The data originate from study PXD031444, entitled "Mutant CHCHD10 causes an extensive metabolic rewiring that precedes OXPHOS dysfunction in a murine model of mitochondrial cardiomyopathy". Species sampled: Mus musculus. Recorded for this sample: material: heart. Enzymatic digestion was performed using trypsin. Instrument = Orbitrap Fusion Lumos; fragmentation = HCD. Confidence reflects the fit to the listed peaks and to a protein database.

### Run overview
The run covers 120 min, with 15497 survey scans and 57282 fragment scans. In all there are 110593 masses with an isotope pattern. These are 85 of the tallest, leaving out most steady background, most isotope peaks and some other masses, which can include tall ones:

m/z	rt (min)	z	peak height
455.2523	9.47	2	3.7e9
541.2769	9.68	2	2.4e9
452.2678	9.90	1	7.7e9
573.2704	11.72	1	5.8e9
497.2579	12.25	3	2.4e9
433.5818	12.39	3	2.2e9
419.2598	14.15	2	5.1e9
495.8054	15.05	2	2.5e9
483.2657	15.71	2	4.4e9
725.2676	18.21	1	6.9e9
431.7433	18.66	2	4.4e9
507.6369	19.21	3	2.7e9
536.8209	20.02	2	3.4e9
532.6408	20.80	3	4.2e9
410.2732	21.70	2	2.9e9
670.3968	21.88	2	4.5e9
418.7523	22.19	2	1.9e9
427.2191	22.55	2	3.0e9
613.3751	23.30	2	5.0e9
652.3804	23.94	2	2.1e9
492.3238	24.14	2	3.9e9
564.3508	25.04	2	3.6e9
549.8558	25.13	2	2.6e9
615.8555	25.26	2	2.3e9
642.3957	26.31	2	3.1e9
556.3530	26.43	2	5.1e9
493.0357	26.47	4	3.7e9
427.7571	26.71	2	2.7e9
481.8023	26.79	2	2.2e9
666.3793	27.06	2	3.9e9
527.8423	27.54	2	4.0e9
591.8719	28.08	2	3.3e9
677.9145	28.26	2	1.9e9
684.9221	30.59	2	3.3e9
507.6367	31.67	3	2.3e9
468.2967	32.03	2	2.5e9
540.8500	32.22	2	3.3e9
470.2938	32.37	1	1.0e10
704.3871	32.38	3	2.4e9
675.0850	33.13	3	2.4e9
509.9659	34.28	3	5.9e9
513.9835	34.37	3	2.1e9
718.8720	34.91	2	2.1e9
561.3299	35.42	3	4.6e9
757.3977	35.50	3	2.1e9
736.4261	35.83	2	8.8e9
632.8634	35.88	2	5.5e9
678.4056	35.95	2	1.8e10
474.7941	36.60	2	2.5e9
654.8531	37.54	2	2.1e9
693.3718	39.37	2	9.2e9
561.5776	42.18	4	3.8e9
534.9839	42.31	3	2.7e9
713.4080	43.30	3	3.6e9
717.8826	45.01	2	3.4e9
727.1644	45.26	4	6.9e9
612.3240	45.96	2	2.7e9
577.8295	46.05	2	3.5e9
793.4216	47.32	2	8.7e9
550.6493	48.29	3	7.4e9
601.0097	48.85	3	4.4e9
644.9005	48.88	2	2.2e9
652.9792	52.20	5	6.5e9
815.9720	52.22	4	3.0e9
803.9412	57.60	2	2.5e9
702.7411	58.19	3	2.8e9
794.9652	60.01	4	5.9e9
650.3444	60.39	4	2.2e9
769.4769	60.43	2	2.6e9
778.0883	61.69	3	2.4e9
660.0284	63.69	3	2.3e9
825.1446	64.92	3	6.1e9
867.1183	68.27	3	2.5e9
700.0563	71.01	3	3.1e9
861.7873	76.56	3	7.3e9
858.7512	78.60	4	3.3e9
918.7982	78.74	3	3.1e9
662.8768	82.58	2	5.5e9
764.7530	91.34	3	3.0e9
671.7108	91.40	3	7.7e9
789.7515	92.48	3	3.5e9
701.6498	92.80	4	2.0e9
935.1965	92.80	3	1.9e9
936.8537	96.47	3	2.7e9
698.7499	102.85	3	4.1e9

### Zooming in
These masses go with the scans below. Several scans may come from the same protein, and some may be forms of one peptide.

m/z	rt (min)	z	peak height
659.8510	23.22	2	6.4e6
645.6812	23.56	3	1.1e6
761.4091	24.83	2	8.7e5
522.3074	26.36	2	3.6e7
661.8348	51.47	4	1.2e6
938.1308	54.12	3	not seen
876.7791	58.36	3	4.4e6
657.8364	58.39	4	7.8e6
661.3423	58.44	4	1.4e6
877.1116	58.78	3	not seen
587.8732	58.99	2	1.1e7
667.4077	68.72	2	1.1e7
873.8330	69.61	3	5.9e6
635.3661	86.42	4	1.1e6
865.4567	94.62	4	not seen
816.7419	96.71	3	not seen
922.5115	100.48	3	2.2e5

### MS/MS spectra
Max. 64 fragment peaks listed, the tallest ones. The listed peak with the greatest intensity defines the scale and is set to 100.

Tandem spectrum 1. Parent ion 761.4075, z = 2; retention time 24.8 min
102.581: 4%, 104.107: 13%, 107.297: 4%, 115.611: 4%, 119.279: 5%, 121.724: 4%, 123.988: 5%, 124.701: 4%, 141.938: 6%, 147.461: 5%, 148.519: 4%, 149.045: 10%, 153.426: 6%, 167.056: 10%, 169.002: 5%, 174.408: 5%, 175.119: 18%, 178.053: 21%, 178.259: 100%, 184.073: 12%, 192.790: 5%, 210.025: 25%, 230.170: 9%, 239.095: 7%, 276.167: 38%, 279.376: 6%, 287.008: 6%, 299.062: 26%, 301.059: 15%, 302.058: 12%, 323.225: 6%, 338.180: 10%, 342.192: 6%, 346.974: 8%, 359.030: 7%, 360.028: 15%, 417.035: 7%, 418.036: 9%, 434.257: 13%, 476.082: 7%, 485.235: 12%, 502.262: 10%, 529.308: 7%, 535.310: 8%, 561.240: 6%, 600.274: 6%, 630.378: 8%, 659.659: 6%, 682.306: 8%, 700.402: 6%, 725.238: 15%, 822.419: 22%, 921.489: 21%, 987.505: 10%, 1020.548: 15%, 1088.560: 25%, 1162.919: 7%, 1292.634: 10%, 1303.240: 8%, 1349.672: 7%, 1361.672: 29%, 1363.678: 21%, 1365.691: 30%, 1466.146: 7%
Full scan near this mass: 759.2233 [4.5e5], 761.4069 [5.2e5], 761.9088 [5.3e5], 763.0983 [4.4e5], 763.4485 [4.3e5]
ID: [TMTpro]-ETGTEVVPETR
Confidence in the match: 0.99
Matched peaks:
m/z 175.119: y1 +R
m/z 276.167: y2 +T
m/z 502.262: y4 +PE
m/z 700.402: y6 +VV
m/z 987.505: y9 +GTE
m/z 1088.560: y10 +T
m/z 434.257: b1 +[TMTpro]-E
m/z 535.310: b2 +T
m/z 822.419: b5 +GTE
m/z 921.489: b6 +V
m/z 1020.548: b7 +V
m/z 485.235: y4-NH3
m/z 342.192: y6-NH3++

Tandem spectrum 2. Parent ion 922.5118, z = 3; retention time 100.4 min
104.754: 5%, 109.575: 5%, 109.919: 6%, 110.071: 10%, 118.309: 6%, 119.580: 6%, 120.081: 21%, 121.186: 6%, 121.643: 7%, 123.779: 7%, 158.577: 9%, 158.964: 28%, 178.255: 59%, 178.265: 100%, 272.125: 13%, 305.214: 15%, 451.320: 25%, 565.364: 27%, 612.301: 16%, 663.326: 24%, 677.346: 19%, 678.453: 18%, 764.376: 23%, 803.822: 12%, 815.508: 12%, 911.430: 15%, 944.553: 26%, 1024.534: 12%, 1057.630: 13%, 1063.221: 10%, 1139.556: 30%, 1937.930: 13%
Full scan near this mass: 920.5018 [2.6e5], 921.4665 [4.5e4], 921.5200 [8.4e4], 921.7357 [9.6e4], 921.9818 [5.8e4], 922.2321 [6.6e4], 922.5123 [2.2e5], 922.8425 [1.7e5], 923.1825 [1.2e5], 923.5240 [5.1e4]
ID: [TMTpro]-NEN[Deamidated]TFLDLTVQQIEHLNK[TMTpro]
Confidence in the match: 0.50
Lower-ranked matches: [TMTpro]-N[Deamidated]ENTFLDLTVQQIEHLNK[TMTpro] (0.40)
Localization is not certain.
Matched peaks, assuming the first:
m/z 451.320: y1 +K[TMTpro]
m/z 565.364: y2 +N
m/z 678.453: y3 +L
m/z 815.508: y4 +H
m/z 944.553: y5 +E
m/z 1057.630: y6 +I
m/z 663.326: b3 +[TMTpro]-NEN[Deamidated]
m/z 764.376: b4 +T
m/z 1024.534: b6 +FL
m/z 1139.556: b7 +D
m/z 110.071: imm. H
m/z 120.081: imm. F
m/z 305.214: whole tag

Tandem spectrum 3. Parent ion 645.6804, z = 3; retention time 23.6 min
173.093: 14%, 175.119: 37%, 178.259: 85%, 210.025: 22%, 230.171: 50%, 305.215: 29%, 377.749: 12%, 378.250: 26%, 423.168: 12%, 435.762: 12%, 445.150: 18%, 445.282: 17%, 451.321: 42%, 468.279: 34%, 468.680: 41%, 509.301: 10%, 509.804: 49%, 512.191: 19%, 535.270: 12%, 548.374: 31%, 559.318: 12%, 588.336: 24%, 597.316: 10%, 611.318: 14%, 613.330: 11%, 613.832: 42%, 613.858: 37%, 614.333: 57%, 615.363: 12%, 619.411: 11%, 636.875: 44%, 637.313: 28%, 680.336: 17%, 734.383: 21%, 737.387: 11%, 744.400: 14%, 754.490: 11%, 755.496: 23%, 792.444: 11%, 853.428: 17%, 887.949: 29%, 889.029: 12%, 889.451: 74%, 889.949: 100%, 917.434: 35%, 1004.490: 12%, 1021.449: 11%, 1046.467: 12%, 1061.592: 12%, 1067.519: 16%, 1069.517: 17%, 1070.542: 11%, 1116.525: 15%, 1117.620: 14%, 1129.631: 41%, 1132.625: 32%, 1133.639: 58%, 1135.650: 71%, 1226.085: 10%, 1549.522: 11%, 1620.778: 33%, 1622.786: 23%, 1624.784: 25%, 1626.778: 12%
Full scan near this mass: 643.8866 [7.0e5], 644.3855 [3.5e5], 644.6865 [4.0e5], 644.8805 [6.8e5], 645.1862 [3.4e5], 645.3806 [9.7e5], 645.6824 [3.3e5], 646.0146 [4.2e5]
ID: [TMTpro]-YYGGGN[Deamidated]EGGRAPK[TMTpro]
Confidence in the match: 0.99
Matched peaks:
m/z 451.321: y1 +K[TMTpro]
m/z 548.374: y2 +P
m/z 619.411: y3 +A
m/z 445.282: y6++ +GGR
m/z 509.804: y7++ +E
m/z 734.383: y12++
m/z 468.279: b1 +[TMTpro]-Y
m/z 917.434: b6
m/z 613.330: b2-H2O
m/z 305.215: whole tag

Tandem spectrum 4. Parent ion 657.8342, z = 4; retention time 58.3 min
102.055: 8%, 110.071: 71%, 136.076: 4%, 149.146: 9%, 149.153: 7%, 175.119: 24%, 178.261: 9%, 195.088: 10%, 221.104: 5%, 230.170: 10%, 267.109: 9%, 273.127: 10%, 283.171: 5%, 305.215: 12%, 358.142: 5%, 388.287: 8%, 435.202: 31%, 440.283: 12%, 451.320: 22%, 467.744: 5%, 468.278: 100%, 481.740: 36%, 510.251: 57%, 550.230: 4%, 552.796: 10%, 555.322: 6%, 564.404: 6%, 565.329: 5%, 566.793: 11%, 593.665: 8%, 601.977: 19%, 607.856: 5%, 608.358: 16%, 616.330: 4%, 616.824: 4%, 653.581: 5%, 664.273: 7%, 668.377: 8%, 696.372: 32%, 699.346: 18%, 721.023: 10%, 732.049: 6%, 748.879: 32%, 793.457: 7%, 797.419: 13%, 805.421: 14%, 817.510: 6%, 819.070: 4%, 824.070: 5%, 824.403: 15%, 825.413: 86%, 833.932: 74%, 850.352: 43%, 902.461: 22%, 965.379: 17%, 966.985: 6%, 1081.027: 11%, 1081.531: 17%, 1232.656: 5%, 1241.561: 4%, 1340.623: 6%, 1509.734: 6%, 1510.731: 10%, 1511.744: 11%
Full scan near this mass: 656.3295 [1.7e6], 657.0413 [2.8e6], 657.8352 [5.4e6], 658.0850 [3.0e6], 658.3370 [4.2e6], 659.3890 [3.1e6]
ID: [TMTpro]-YPMEHGIVK[TMTpro]DWNDMER
Confidence in the match: 0.99
Matched peaks:
m/z 175.119: y1 +R
m/z 435.202: y3 +ME
m/z 550.230: y4 +D
m/z 664.273: y5 +N
m/z 850.352: y6 +W
m/z 965.379: y7 +D
m/z 699.346: y8++ +K[TMTpro]
m/z 748.879: y9++ +V
m/z 805.421: y10++ +I
m/z 833.932: y11++ +G
m/z 902.461: y12++ +H
m/z 601.977: y12+++
m/z 966.985: y13++ +E
m/z 1081.027: y15++ +PM
m/z 721.023: y15+++
m/z 468.278: b1 +[TMTpro]-Y
m/z 565.329: b2 +P
m/z 696.372: b3 +M
m/z 825.413: b4 +E
m/z 481.740: b5++ +H
m/z 510.251: b6++ +G
m/z 566.793: b7++ +I
m/z 616.330: b8++ +V
m/z 555.322: b9+++ +K[TMTpro]
m/z 593.665: b10+++ +D
m/z 732.049: b13+++ +WND
m/z 267.109: y4-NH3++
m/z 440.283: a1
m/z 668.377: a3
m/z 797.419: a4
m/z 653.581: precursor-NH3++++
m/z 195.088: int. HG
m/z 358.142: int. PME
m/z 102.055: imm. E
m/z 110.071: imm. H
m/z 136.076: imm. Y
m/z 305.215: whole tag
m/z 1081.531: y15++ isotope

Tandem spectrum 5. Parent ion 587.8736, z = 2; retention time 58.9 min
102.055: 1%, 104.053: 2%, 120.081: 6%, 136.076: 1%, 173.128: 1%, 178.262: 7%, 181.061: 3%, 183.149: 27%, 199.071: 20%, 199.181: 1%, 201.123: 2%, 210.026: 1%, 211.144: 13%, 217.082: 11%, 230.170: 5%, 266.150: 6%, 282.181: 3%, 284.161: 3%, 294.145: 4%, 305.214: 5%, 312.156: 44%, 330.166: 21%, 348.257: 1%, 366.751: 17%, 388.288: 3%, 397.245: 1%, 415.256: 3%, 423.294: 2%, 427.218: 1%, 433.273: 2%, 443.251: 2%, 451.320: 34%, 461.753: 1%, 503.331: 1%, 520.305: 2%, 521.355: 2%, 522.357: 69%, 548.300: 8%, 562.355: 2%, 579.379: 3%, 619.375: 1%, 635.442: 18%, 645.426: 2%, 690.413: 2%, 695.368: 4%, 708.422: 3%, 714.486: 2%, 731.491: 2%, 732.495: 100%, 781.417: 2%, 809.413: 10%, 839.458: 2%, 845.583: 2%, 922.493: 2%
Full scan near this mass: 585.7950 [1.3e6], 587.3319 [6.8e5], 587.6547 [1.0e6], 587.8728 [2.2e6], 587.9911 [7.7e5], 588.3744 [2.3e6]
ID: ESLLPIAK[TMTpro]
Confidence in the match: 0.99
Matched peaks:
m/z 451.320: y1 +K[TMTpro]
m/z 522.357: y2 +A
m/z 635.442: y3 +I
m/z 732.495: y4 +P
m/z 366.751: y4++
m/z 845.583: y5 +L
m/z 423.294: y5++
m/z 217.082: b2 +ES
m/z 330.166: b3 +L
m/z 443.251: b4 +L
m/z 714.486: y4-H2O
m/z 199.071: b2-H2O
m/z 312.156: b3-H2O
m/z 102.055: a1
m/z 415.256: a4
m/z 173.128: int. SL-CO
m/z 183.149: int. LP-CO
m/z 201.123: int. SL
m/z 211.144: int. LP
m/z 282.181: int. PIA
m/z 305.214: whole tag

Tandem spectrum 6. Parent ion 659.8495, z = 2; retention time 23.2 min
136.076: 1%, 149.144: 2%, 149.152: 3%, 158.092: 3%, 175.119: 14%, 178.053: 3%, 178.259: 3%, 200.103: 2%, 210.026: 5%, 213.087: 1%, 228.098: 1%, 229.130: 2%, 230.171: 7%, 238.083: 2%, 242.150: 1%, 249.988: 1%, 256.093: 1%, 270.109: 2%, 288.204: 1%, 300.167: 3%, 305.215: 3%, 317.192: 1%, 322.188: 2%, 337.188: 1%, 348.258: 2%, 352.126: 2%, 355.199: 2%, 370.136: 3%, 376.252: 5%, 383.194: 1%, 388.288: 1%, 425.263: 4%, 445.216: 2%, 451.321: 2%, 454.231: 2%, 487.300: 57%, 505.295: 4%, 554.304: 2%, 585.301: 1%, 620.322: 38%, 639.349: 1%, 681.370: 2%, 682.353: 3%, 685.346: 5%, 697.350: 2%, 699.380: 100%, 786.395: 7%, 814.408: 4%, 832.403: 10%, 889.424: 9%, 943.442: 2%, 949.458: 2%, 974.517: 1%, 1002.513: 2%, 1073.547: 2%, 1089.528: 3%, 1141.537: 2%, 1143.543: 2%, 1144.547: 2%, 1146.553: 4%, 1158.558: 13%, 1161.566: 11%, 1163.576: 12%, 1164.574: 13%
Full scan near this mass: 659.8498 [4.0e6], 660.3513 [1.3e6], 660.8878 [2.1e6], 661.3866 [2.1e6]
ID: [TMTpro]-AEDPDGLAAR
Confidence in the match: 0.99
Matched peaks:
m/z 175.119: y1 +R
m/z 317.192: y3 +AA
m/z 487.300: y5 +GL
m/z 699.380: y7 +PD
m/z 814.408: y8 +D
m/z 943.442: y9 +E
m/z 376.252: b1 +[TMTpro]-A
m/z 505.295: b2 +E
m/z 620.322: b3 +D
m/z 832.403: b5 +PD
m/z 889.424: b6 +G
m/z 1002.513: b7 +L
m/z 1073.547: b8 +A
m/z 158.092: y1-NH3
m/z 229.130: y2-NH3
m/z 300.167: y3-NH3
m/z 585.301: y6-NH3
m/z 681.370: y7-H2O
m/z 682.353: y7-NH3
m/z 348.258: a1
m/z 974.517: a7
m/z 213.087: int. DP
m/z 242.150: int. GLA
m/z 270.109: int. PDG
m/z 383.194: int. PDGL
m/z 454.231: int. PDGLA
m/z 305.215: whole tag

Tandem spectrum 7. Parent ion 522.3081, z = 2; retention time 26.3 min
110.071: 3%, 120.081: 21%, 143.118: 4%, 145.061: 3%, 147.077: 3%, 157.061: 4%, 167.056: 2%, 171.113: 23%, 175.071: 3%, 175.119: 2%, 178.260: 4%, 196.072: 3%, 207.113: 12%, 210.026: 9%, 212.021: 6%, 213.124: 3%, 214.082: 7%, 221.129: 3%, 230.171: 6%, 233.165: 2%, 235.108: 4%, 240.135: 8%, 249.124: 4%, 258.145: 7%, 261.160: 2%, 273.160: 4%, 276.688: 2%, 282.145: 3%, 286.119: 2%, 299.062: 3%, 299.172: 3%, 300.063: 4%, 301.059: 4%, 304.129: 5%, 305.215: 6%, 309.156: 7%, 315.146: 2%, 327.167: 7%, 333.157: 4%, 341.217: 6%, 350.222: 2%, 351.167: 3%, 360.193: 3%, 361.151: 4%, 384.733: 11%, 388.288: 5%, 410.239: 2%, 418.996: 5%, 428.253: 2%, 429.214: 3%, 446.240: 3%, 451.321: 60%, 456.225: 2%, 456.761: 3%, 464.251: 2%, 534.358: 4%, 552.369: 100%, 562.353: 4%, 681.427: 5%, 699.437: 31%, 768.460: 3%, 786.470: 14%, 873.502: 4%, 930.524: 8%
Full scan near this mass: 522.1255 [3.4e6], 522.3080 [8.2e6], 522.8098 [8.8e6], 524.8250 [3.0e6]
ID: LGSSFTK[TMTpro]
Confidence in the match: 0.99
Matched peaks:
m/z 451.321: y1 +K[TMTpro]
m/z 552.369: y2 +T
m/z 699.437: y3 +F
m/z 786.470: y4 +S
m/z 873.502: y5 +S
m/z 930.524: y6 +G
m/z 171.113: b2 +LG
m/z 258.145: b3 +S
m/z 534.358: y2-H2O
m/z 681.427: y3-H2O
m/z 768.460: y4-H2O
m/z 384.733: y4-H2O++
m/z 428.253: y5-H2O++
m/z 456.761: y6-H2O++
m/z 240.135: b3-H2O
m/z 327.167: b4-H2O
m/z 143.118: a2
m/z 145.061: int. GS
m/z 147.077: int. SS-CO
m/z 157.061: int. SS-H2O
m/z 175.071: int. SS
m/z 207.113: int. SF-CO
m/z 221.129: int. FT-CO
m/z 235.108: int. SF
m/z 249.124: int. FT
m/z 120.081: imm. F
m/z 305.215: whole tag

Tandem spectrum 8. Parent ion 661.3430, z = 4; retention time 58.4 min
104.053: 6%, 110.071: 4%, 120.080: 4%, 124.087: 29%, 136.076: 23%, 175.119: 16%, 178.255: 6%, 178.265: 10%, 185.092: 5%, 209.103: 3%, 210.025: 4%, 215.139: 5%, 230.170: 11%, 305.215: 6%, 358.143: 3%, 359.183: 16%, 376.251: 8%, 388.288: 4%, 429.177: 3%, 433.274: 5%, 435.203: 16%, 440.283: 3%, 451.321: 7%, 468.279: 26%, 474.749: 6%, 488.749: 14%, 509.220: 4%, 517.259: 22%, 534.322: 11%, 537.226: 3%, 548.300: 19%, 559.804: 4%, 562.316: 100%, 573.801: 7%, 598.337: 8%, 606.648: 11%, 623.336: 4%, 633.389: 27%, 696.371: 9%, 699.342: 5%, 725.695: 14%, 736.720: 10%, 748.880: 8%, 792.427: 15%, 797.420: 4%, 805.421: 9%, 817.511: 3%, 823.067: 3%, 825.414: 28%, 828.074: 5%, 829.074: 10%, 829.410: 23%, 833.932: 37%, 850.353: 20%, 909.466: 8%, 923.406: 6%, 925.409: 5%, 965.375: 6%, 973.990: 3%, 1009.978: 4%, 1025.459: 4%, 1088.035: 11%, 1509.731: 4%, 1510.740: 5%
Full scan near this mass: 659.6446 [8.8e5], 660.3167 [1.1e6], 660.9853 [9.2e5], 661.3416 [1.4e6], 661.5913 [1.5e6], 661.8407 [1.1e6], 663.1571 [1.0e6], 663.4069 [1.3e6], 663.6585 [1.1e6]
ID: none found

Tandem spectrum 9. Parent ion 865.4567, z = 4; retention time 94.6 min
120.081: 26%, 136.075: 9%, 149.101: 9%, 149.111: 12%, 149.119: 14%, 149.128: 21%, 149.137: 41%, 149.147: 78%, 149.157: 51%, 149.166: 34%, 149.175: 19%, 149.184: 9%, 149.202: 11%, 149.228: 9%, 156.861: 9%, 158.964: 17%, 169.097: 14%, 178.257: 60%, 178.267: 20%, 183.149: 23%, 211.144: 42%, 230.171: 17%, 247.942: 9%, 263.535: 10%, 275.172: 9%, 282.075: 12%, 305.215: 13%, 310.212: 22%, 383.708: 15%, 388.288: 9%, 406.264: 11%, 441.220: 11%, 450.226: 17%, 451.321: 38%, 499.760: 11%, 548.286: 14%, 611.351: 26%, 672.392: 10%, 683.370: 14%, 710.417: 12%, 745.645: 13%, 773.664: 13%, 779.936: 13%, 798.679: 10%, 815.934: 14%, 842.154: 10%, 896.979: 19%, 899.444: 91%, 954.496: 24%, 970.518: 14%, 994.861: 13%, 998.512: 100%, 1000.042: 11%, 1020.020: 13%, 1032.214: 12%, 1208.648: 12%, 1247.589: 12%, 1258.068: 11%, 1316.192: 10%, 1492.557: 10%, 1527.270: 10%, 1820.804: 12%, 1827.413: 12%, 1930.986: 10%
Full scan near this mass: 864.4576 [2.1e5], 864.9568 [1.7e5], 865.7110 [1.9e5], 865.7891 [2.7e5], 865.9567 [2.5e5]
ID: [TMTpro]-TYNTDVPLVLMN[Deamidated]SFNTDEDTK[TMTpro]K[TMTpro]
Confidence in the match: 0.90
Matched peaks:
m/z 451.321: y1 +K[TMTpro]
m/z 672.392: y6++
m/z 779.936: y8++ +NT
m/z 896.979: y10++ +SF
m/z 954.496: y11++ +N[Deamidated]
m/z 1020.020: y12++ +M
m/z 1527.270: y21++
m/z 406.264: b1 +[TMTpro]-T
m/z 683.370: b3 +YN
m/z 899.444: b5 +TD
m/z 998.512: b6 +V
m/z 1208.648: b8 +PL
m/z 970.518: a6
m/z 310.212: int. VPL
m/z 120.081: imm. F
m/z 136.075: imm. Y
m/z 305.215: whole tag

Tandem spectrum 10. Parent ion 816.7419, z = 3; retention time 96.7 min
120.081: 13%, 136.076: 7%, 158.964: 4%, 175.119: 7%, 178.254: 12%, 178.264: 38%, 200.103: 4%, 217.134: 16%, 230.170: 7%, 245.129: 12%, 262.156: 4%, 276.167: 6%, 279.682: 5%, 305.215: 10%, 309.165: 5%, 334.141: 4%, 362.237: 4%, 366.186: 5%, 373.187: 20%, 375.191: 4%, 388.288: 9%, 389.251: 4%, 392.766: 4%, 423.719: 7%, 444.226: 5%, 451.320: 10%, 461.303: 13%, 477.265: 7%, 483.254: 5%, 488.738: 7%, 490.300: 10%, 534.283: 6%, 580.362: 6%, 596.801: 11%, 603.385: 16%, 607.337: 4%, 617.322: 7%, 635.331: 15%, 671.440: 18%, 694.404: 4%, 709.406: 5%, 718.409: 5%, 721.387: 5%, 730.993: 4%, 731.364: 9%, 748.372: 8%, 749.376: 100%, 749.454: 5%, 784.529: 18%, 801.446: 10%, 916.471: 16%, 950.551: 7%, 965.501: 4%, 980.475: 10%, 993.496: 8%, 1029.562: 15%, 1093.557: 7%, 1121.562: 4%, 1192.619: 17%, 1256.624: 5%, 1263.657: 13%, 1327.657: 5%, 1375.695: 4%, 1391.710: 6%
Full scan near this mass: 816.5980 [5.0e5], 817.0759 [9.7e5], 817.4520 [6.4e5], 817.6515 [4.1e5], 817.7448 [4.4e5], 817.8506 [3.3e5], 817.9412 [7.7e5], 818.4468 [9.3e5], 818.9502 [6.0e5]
ID: [TMTpro]-GDGTNPFQAYLDM[Oxidation]DLTLTR
Confidence in the match: 0.99
Matched peaks:
m/z 175.119: y1 +R
m/z 276.167: y2 +T
m/z 389.251: y3 +L
m/z 490.300: y4 +T
m/z 603.385: y5 +L
m/z 718.409: y6 +D
m/z 980.475: y8 +DM[Oxidation]
m/z 1093.557: y9 +L
m/z 1256.624: y10 +Y
m/z 1327.657: y11 +A
m/z 362.237: b1 +[TMTpro]-G
m/z 477.265: b2 +D
m/z 534.283: b3 +G
m/z 635.331: b4 +T
m/z 749.376: b5 +N
m/z 993.496: b7 +PF
m/z 1121.562: b8 +Q
m/z 801.446: y7-CH4SO
m/z 916.471: y8-CH4SO
m/z 1029.562: y9-CH4SO
m/z 1192.619: y10-CH4SO
m/z 1263.657: y11-CH4SO
m/z 1391.710: y12-CH4SO
m/z 617.322: b4-H2O
m/z 731.364: b5-H2O
m/z 607.337: a4
m/z 965.501: a7
m/z 373.187: int. PFQ
m/z 444.226: int. PFQA
m/z 120.081: imm. F
m/z 136.076: imm. Y
m/z 305.215: whole tag
Another precursor seems to contribute: [TMTpro]-GVPIIFADELDDSK[TMTpro]PPPSSSM[Oxidation]PLILQEEK[TMTpro] (5+, m/z 817.05): y1 451.320, b2 461.303, y2 580.362, b4 671.440, y3 709.406, b5 784.529, y5 950.551

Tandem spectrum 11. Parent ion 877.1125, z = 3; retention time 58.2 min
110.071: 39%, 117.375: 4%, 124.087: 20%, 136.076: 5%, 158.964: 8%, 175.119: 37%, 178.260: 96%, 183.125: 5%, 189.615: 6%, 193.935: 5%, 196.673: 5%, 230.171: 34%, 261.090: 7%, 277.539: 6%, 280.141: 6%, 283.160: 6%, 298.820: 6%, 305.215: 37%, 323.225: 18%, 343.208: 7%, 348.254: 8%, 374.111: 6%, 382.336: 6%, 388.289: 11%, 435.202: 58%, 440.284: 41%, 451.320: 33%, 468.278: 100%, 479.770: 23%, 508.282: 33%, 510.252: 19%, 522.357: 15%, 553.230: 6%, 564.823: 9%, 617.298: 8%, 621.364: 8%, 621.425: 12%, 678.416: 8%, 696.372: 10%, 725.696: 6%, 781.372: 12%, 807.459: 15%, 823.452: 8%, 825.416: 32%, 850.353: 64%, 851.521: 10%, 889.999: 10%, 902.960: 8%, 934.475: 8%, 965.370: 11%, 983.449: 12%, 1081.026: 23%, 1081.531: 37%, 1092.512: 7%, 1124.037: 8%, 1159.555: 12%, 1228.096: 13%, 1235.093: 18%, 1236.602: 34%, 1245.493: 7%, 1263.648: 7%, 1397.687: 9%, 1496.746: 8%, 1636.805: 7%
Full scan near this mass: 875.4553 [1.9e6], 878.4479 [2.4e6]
ID: [TMTpro]-YPMEHGIVK[TMTpro]DWNDMER picked at isotope +1
Confidence in the match: 0.99
Matched peaks:
m/z 175.119: y1 +R
m/z 435.202: y3 +ME
m/z 850.353: y6 +WND
m/z 965.370: y7 +D
m/z 1397.687: y8 +K[TMTpro]
m/z 1496.746: y9 +V
m/z 1081.026: y15++
m/z 468.278: b1 +[TMTpro]-Y
m/z 696.372: b3 +PM
m/z 825.416: b4 +E
m/z 510.252: b6++ +HG
m/z 889.999: b10++
m/z 440.284: a1
m/z 261.090: int. ME
m/z 110.071: imm. H
m/z 136.076: imm. Y
m/z 305.215: whole tag
m/z 1081.531: y15++ isotope

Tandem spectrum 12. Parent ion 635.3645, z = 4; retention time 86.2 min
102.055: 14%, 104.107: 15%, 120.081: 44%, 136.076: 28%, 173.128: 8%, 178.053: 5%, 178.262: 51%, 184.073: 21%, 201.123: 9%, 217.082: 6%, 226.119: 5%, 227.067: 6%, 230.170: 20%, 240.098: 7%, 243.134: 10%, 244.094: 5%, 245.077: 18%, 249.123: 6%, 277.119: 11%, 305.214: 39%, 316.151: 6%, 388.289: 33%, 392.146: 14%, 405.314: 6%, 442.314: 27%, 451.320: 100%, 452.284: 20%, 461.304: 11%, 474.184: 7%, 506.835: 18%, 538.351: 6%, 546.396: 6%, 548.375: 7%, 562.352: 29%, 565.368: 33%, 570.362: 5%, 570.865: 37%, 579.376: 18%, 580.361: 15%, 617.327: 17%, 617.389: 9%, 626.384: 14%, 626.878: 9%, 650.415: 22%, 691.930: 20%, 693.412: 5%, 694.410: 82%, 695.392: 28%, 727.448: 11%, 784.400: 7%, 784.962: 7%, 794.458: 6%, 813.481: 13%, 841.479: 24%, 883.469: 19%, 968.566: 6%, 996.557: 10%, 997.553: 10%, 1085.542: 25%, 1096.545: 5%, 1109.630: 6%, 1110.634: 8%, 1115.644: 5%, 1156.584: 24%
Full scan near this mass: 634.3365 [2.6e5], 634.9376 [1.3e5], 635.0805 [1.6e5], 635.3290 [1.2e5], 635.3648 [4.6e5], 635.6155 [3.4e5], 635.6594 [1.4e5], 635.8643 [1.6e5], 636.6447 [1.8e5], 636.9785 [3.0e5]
ID: [TMTpro]-FIEFEDALEQEK[TMTpro]K[TMTpro]
Confidence in the match: 0.99
Matched peaks:
m/z 451.320: y1 +K[TMTpro]
m/z 442.314: y2++ +K[TMTpro]
m/z 506.835: y3++ +E
m/z 570.865: y4++ +Q
m/z 691.930: y6++ +LE
m/z 727.448: y7++ +A
m/z 784.962: y8++ +D
m/z 452.284: b1 +[TMTpro]-F
m/z 565.368: b2 +I
m/z 694.410: b3 +E
m/z 841.479: b4 +F
m/z 1085.542: b6 +ED
m/z 1156.584: b7 +A
m/z 562.352: y4-NH3++
m/z 626.384: y5-H2O++
m/z 626.878: y5-NH3++
m/z 813.481: a4
m/z 217.082: int. ED-CO
m/z 227.067: int. ED-H2O
m/z 243.134: int. IE
m/z 245.077: int. ED
m/z 249.123: int. EF-CO
m/z 277.119: int. EF
m/z 392.146: int. FED
m/z 102.055: imm. E
m/z 120.081: imm. F
m/z 305.214: whole tag

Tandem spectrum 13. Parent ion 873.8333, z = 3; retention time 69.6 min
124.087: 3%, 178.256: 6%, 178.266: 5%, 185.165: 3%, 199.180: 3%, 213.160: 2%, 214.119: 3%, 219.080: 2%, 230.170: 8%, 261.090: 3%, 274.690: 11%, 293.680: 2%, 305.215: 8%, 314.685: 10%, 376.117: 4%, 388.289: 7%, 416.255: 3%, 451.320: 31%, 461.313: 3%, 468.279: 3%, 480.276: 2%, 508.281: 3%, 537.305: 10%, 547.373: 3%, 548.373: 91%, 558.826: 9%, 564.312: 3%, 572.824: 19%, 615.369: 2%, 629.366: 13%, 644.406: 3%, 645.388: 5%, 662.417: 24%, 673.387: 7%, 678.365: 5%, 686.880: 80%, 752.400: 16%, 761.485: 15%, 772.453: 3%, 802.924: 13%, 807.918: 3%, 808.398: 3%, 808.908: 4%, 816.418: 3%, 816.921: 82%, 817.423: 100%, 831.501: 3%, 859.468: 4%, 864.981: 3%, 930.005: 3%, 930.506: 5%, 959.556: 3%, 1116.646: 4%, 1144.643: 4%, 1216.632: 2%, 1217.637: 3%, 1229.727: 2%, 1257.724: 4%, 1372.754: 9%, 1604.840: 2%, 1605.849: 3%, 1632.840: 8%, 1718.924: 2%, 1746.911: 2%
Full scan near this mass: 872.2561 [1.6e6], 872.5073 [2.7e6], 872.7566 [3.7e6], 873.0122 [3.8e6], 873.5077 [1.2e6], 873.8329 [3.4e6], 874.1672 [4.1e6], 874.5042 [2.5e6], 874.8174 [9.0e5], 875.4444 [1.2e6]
ID: [TMTpro]-RLQEQNAIDMEIIVNPK[TMTpro]
Confidence in the match: 0.99
Matched peaks:
m/z 451.320: y1 +K[TMTpro]
m/z 548.373: y2 +P
m/z 274.690: y2++
m/z 662.417: y3 +N
m/z 761.485: y4 +V
m/z 461.313: b1 +[TMTpro]-R
m/z 831.501: b4 +LQE
m/z 416.255: b4++
m/z 959.556: b5 +Q
m/z 537.305: b6++ +N
m/z 1144.643: b7 +A
m/z 572.824: b7++
m/z 1257.724: b8 +I
m/z 629.366: b8++
m/z 1372.754: b9 +D
m/z 686.880: b9++
m/z 752.400: b10++ +M
m/z 1632.840: b11 +E
m/z 816.921: b11++
m/z 930.005: b13++ +II
m/z 644.406: y3-H2O
m/z 645.388: y3-NH3
m/z 1229.727: y8-H2O
m/z 615.369: y8-H2O++
m/z 564.312: b7-NH3++
m/z 678.365: b9-NH3++
m/z 807.918: b11-H2O++
m/z 1116.646: a7
m/z 1604.840: a11
m/z 185.165: int. IV-CO
m/z 213.160: int. IV
m/z 214.119: int. VN
m/z 261.090: int. ME
m/z 376.117: int. DME
m/z 305.215: whole tag
m/z 817.423: b11++ isotope
m/z 930.506: b13++ isotope
m/z 1605.849: a11 isotope

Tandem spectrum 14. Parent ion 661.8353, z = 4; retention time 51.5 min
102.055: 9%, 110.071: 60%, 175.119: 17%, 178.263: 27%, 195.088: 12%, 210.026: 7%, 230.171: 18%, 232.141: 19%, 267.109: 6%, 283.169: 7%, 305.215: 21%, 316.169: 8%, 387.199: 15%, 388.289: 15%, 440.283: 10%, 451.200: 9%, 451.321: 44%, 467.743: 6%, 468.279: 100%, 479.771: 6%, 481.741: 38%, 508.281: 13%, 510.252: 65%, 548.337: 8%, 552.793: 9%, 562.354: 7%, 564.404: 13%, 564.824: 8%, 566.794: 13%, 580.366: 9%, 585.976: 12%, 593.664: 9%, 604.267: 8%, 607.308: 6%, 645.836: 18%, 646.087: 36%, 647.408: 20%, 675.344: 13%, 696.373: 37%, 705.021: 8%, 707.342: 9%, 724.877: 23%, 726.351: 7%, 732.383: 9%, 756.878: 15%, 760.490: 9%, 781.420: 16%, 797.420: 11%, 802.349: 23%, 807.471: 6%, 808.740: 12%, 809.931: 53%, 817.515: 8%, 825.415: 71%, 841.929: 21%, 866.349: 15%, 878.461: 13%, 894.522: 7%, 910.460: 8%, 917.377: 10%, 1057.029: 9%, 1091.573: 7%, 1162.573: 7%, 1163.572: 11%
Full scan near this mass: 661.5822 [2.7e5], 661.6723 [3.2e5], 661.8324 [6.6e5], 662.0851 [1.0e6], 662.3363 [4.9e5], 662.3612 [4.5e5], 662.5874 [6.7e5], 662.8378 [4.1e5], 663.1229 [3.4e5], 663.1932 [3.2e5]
Against scan 4, the neutral mass is about 16.00 Da heavier. Recurring here: scan 4's b1, b3, b4, b5++, b6++, b7++, b10+++ and y1. Shifted by that mass, divided by the ion's charge: scan 4's y3 to 451.200, y6 to 866.349, y8++ to 707.342, y9++ to 756.878, y11++ to 841.929.
ID: [TMTpro]-YPMEHGIVK[TMTpro]DWNDM[Oxidation]ER
Confidence in the match: 0.99
Matched peaks:
m/z 175.119: y1 +R
m/z 451.200: y3 +M[Oxidation]E
m/z 866.349: y6 +WND
m/z 707.342: y8++ +K[TMTpro]D
m/z 756.878: y9++ +V
m/z 841.929: y11++ +GI
m/z 910.460: y12++ +H
m/z 607.308: y12+++
m/z 726.351: y15+++ +PME
m/z 468.279: b1 +[TMTpro]-Y
m/z 696.373: b3 +PM
m/z 825.415: b4 +E
m/z 481.741: b5++ +H
m/z 510.252: b6++ +G
m/z 566.794: b7++ +I
m/z 593.664: b10+++ +VK[TMTpro]D
m/z 387.199: y3-CH4SO
m/z 802.349: y6-CH4SO
m/z 917.377: y7-CH4SO
m/z 675.344: y8-CH4SO++
m/z 724.877: y9-CH4SO++
m/z 809.931: y11-CH4SO++
m/z 878.461: y12-CH4SO++
m/z 1162.573: b14-NH3++
m/z 440.283: a1
m/z 797.420: a4
m/z 645.836: precursor-CH4SO++++
m/z 195.088: int. HG
m/z 267.109: int. EH
m/z 548.337: int. K[TMTpro]D
m/z 647.408: int. VK[TMTpro]D
m/z 760.490: int. IVK[TMTpro]D
m/z 102.055: imm. E
m/z 110.071: imm. H
m/z 305.215: whole tag
m/z 646.087: precursor-CH4SO++++ isotope

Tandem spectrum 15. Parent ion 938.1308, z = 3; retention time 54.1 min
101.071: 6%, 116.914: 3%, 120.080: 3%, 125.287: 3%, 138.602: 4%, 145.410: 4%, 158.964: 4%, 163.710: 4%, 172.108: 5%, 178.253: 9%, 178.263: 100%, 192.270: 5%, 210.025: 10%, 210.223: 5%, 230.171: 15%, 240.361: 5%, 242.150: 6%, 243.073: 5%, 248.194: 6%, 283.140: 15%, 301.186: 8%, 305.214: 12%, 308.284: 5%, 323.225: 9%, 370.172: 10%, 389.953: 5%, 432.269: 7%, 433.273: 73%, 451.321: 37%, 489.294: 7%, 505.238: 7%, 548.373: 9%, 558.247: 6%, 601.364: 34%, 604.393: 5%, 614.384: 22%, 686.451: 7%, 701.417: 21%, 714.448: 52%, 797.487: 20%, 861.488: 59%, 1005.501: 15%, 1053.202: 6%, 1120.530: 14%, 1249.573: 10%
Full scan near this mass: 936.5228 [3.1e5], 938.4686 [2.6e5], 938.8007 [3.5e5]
ID: [TMTpro]-QPAIM[Oxidation]PGQSYGLEDGSC[Carbamidomethyl]SYK[TMTpro]
Confidence in the match: 0.99
Matched peaks:
m/z 451.321: y1 +K[TMTpro]
m/z 614.384: y2 +Y
m/z 701.417: y3 +S
m/z 1005.501: y6 +GSC[Carbamidomethyl]
m/z 1120.530: y7 +D
m/z 1249.573: y8 +E
m/z 433.273: b1 +[TMTpro]-Q
m/z 601.364: b3 +PA
m/z 714.448: b4 +I
m/z 861.488: b5 +M[Oxidation]
m/z 797.487: b5-CH4SO
m/z 686.451: a4
m/z 283.140: int. PGQ
m/z 370.172: int. PGQS
m/z 101.071: imm. Q
m/z 305.214: whole tag

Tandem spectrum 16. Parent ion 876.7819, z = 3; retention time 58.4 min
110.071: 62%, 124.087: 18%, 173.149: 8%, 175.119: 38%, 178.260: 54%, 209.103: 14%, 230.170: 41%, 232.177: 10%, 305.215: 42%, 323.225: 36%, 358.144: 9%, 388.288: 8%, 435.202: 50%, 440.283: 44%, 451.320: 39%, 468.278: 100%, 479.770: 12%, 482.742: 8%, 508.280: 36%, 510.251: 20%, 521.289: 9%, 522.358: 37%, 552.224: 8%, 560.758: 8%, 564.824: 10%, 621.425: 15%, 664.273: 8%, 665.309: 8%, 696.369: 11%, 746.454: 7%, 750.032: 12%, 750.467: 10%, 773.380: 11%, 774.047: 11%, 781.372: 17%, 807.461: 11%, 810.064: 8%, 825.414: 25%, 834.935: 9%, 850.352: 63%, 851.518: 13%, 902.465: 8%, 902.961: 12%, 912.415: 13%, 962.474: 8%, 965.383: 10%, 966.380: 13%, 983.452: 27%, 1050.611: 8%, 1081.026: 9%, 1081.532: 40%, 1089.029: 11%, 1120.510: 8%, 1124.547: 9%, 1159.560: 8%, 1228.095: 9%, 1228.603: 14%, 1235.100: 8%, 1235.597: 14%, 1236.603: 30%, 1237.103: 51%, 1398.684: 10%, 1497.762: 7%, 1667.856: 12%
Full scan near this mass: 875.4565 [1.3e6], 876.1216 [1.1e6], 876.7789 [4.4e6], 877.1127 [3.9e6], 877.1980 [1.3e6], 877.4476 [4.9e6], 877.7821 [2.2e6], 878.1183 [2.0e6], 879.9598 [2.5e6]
The same neutral mass as scan 4, in a different charge state and at about the same time. Recurring here: that scan's b6++, y1, y3, y5, y6, y7, y12++ and y15++.
ID: [TMTpro]-YPMEHGIVK[TMTpro]DWNDMER
Confidence in the match: 0.99
Matched peaks:
m/z 175.119: y1 +R
m/z 435.202: y3 +ME
m/z 664.273: y5 +ND
m/z 850.352: y6 +W
m/z 965.383: y7 +D
m/z 902.465: y12++
m/z 1081.026: y15++ +PME
m/z 468.278: b1 +[TMTpro]-Y
m/z 696.369: b3 +PM
m/z 825.414: b4 +E
m/z 962.474: b5 +H
m/z 510.251: b6++ +G
m/z 440.283: a1
m/z 358.144: int. PME
m/z 552.224: int. PMEHG
m/z 665.309: int. PMEHGI
m/z 110.071: imm. H
m/z 305.215: whole tag
m/z 902.961: y12++ isotope

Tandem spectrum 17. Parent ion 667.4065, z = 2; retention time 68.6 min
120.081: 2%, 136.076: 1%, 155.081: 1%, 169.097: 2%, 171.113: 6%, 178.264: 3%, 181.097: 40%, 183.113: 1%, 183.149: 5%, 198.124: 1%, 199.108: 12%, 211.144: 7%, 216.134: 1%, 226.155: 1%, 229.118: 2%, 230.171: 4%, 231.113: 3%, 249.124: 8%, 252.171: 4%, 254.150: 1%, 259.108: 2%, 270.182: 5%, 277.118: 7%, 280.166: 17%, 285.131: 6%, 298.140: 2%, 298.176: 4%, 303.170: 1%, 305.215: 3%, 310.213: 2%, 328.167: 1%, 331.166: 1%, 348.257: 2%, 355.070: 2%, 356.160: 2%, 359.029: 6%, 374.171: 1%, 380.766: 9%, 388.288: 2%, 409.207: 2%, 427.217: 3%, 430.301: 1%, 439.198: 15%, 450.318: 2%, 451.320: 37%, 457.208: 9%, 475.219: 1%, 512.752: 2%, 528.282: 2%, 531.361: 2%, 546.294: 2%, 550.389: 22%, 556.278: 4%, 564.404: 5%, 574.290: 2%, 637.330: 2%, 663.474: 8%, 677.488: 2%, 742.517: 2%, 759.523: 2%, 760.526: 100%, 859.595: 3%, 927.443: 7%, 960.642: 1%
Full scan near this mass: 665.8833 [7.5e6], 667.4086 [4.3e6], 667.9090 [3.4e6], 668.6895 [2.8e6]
ID: EFPTVPLVK[TMTpro]
Confidence in the match: 0.99
Matched peaks:
m/z 451.320: y1 +K[TMTpro]
m/z 550.389: y2 +V
m/z 663.474: y3 +L
m/z 760.526: y4 +P
m/z 380.766: y4++
m/z 859.595: y5 +V
m/z 430.301: y5++
m/z 960.642: y6 +T
m/z 277.118: b2 +EF
m/z 374.171: b3 +P
m/z 475.219: b4 +T
m/z 574.290: b5 +V
m/z 742.517: y4-H2O
m/z 259.108: b2-H2O
m/z 356.160: b3-H2O
m/z 457.208: b4-H2O
m/z 556.278: b5-H2O
m/z 249.124: a2
m/z 546.294: a5
m/z 171.113: int. PT-CO
m/z 181.097: int. PT-H2O
m/z 183.149: int. PL-CO
m/z 199.108: int. PT
m/z 211.144: int. PL
m/z 280.166: int. PTV-H2O
m/z 298.176: int. PTV
m/z 310.213: int. VPL
m/z 120.081: imm. F
m/z 305.215: whole tag

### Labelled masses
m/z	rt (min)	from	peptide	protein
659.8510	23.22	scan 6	[TMTpro]-AEDPDGLAAR	Kank3
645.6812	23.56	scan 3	[TMTpro]-YYGGGN[Deamidated]EGGRAPK[TMTpro]	Hnrnpl
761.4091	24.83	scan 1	[TMTpro]-ETGTEVVPETR	Kank3
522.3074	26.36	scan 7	LGSSFTK[TMTpro]	Ugp2
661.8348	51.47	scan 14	[TMTpro]-YPMEHGIVK[TMTpro]DWNDM[Oxidation]ER	Actr1a
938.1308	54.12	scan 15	[TMTpro]-QPAIM[Oxidation]PGQSYGLEDGSC[Carbamidomethyl]SYK[TMTpro]	Hnrnpl
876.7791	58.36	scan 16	[TMTpro]-YPMEHGIVK[TMTpro]DWNDMER	Actr1a
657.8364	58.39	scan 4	[TMTpro]-YPMEHGIVK[TMTpro]DWNDMER	Actr1a
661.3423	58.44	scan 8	unknown	-
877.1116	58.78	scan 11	[TMTpro]-YPMEHGIVK[TMTpro]DWNDMER picked at isotope +1	Actr1a
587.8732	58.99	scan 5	ESLLPIAK[TMTpro]	Ugp2
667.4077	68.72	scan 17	EFPTVPLVK[TMTpro]	Ugp2
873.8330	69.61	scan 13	[TMTpro]-RLQEQNAIDMEIIVNPK[TMTpro]	Ugp2
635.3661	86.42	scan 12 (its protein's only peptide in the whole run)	[TMTpro]-FIEFEDALEQEK[TMTpro]K[TMTpro]	Mapk8ip3 (rests on one peptide)
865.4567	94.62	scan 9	[TMTpro]-TYNTDVPLVLMN[Deamidated]SFNTDEDTK[TMTpro]K[TMTpro]	Ugp2
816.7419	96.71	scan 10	[TMTpro]-GDGTNPFQAYLDM[Oxidation]DLTLTR	Rtn2
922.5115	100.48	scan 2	[TMTpro]-NEN[Deamidated]TFLDLTVQQIEHLNK[TMTpro] (site uncertain)	Ugp2

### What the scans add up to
- Scans 1 and 6: 2 peptides of KN motif and ankyrin repeat domain-containing protein 3 (Kank3, Q9Z1P7). These scans cover residues 268-277 and 301-311 of its 791 residues.
- Scans 2, 5, 7, 9, 13 and 17: 6 peptides of UTP--glucose-1-phosphate uridylyltransferase (Ugp2, Q91ZJ5). These scans cover residues 134-173, 199-206, 341-357 and 423-438 of its 508 residues.
- Scans 3 and 15: 2 peptides of Heterogeneous nuclear ribonucleoprotein L (Hnrnpl, Q8R081). These scans cover residues 47-59 and 453-472 of its 586 residues.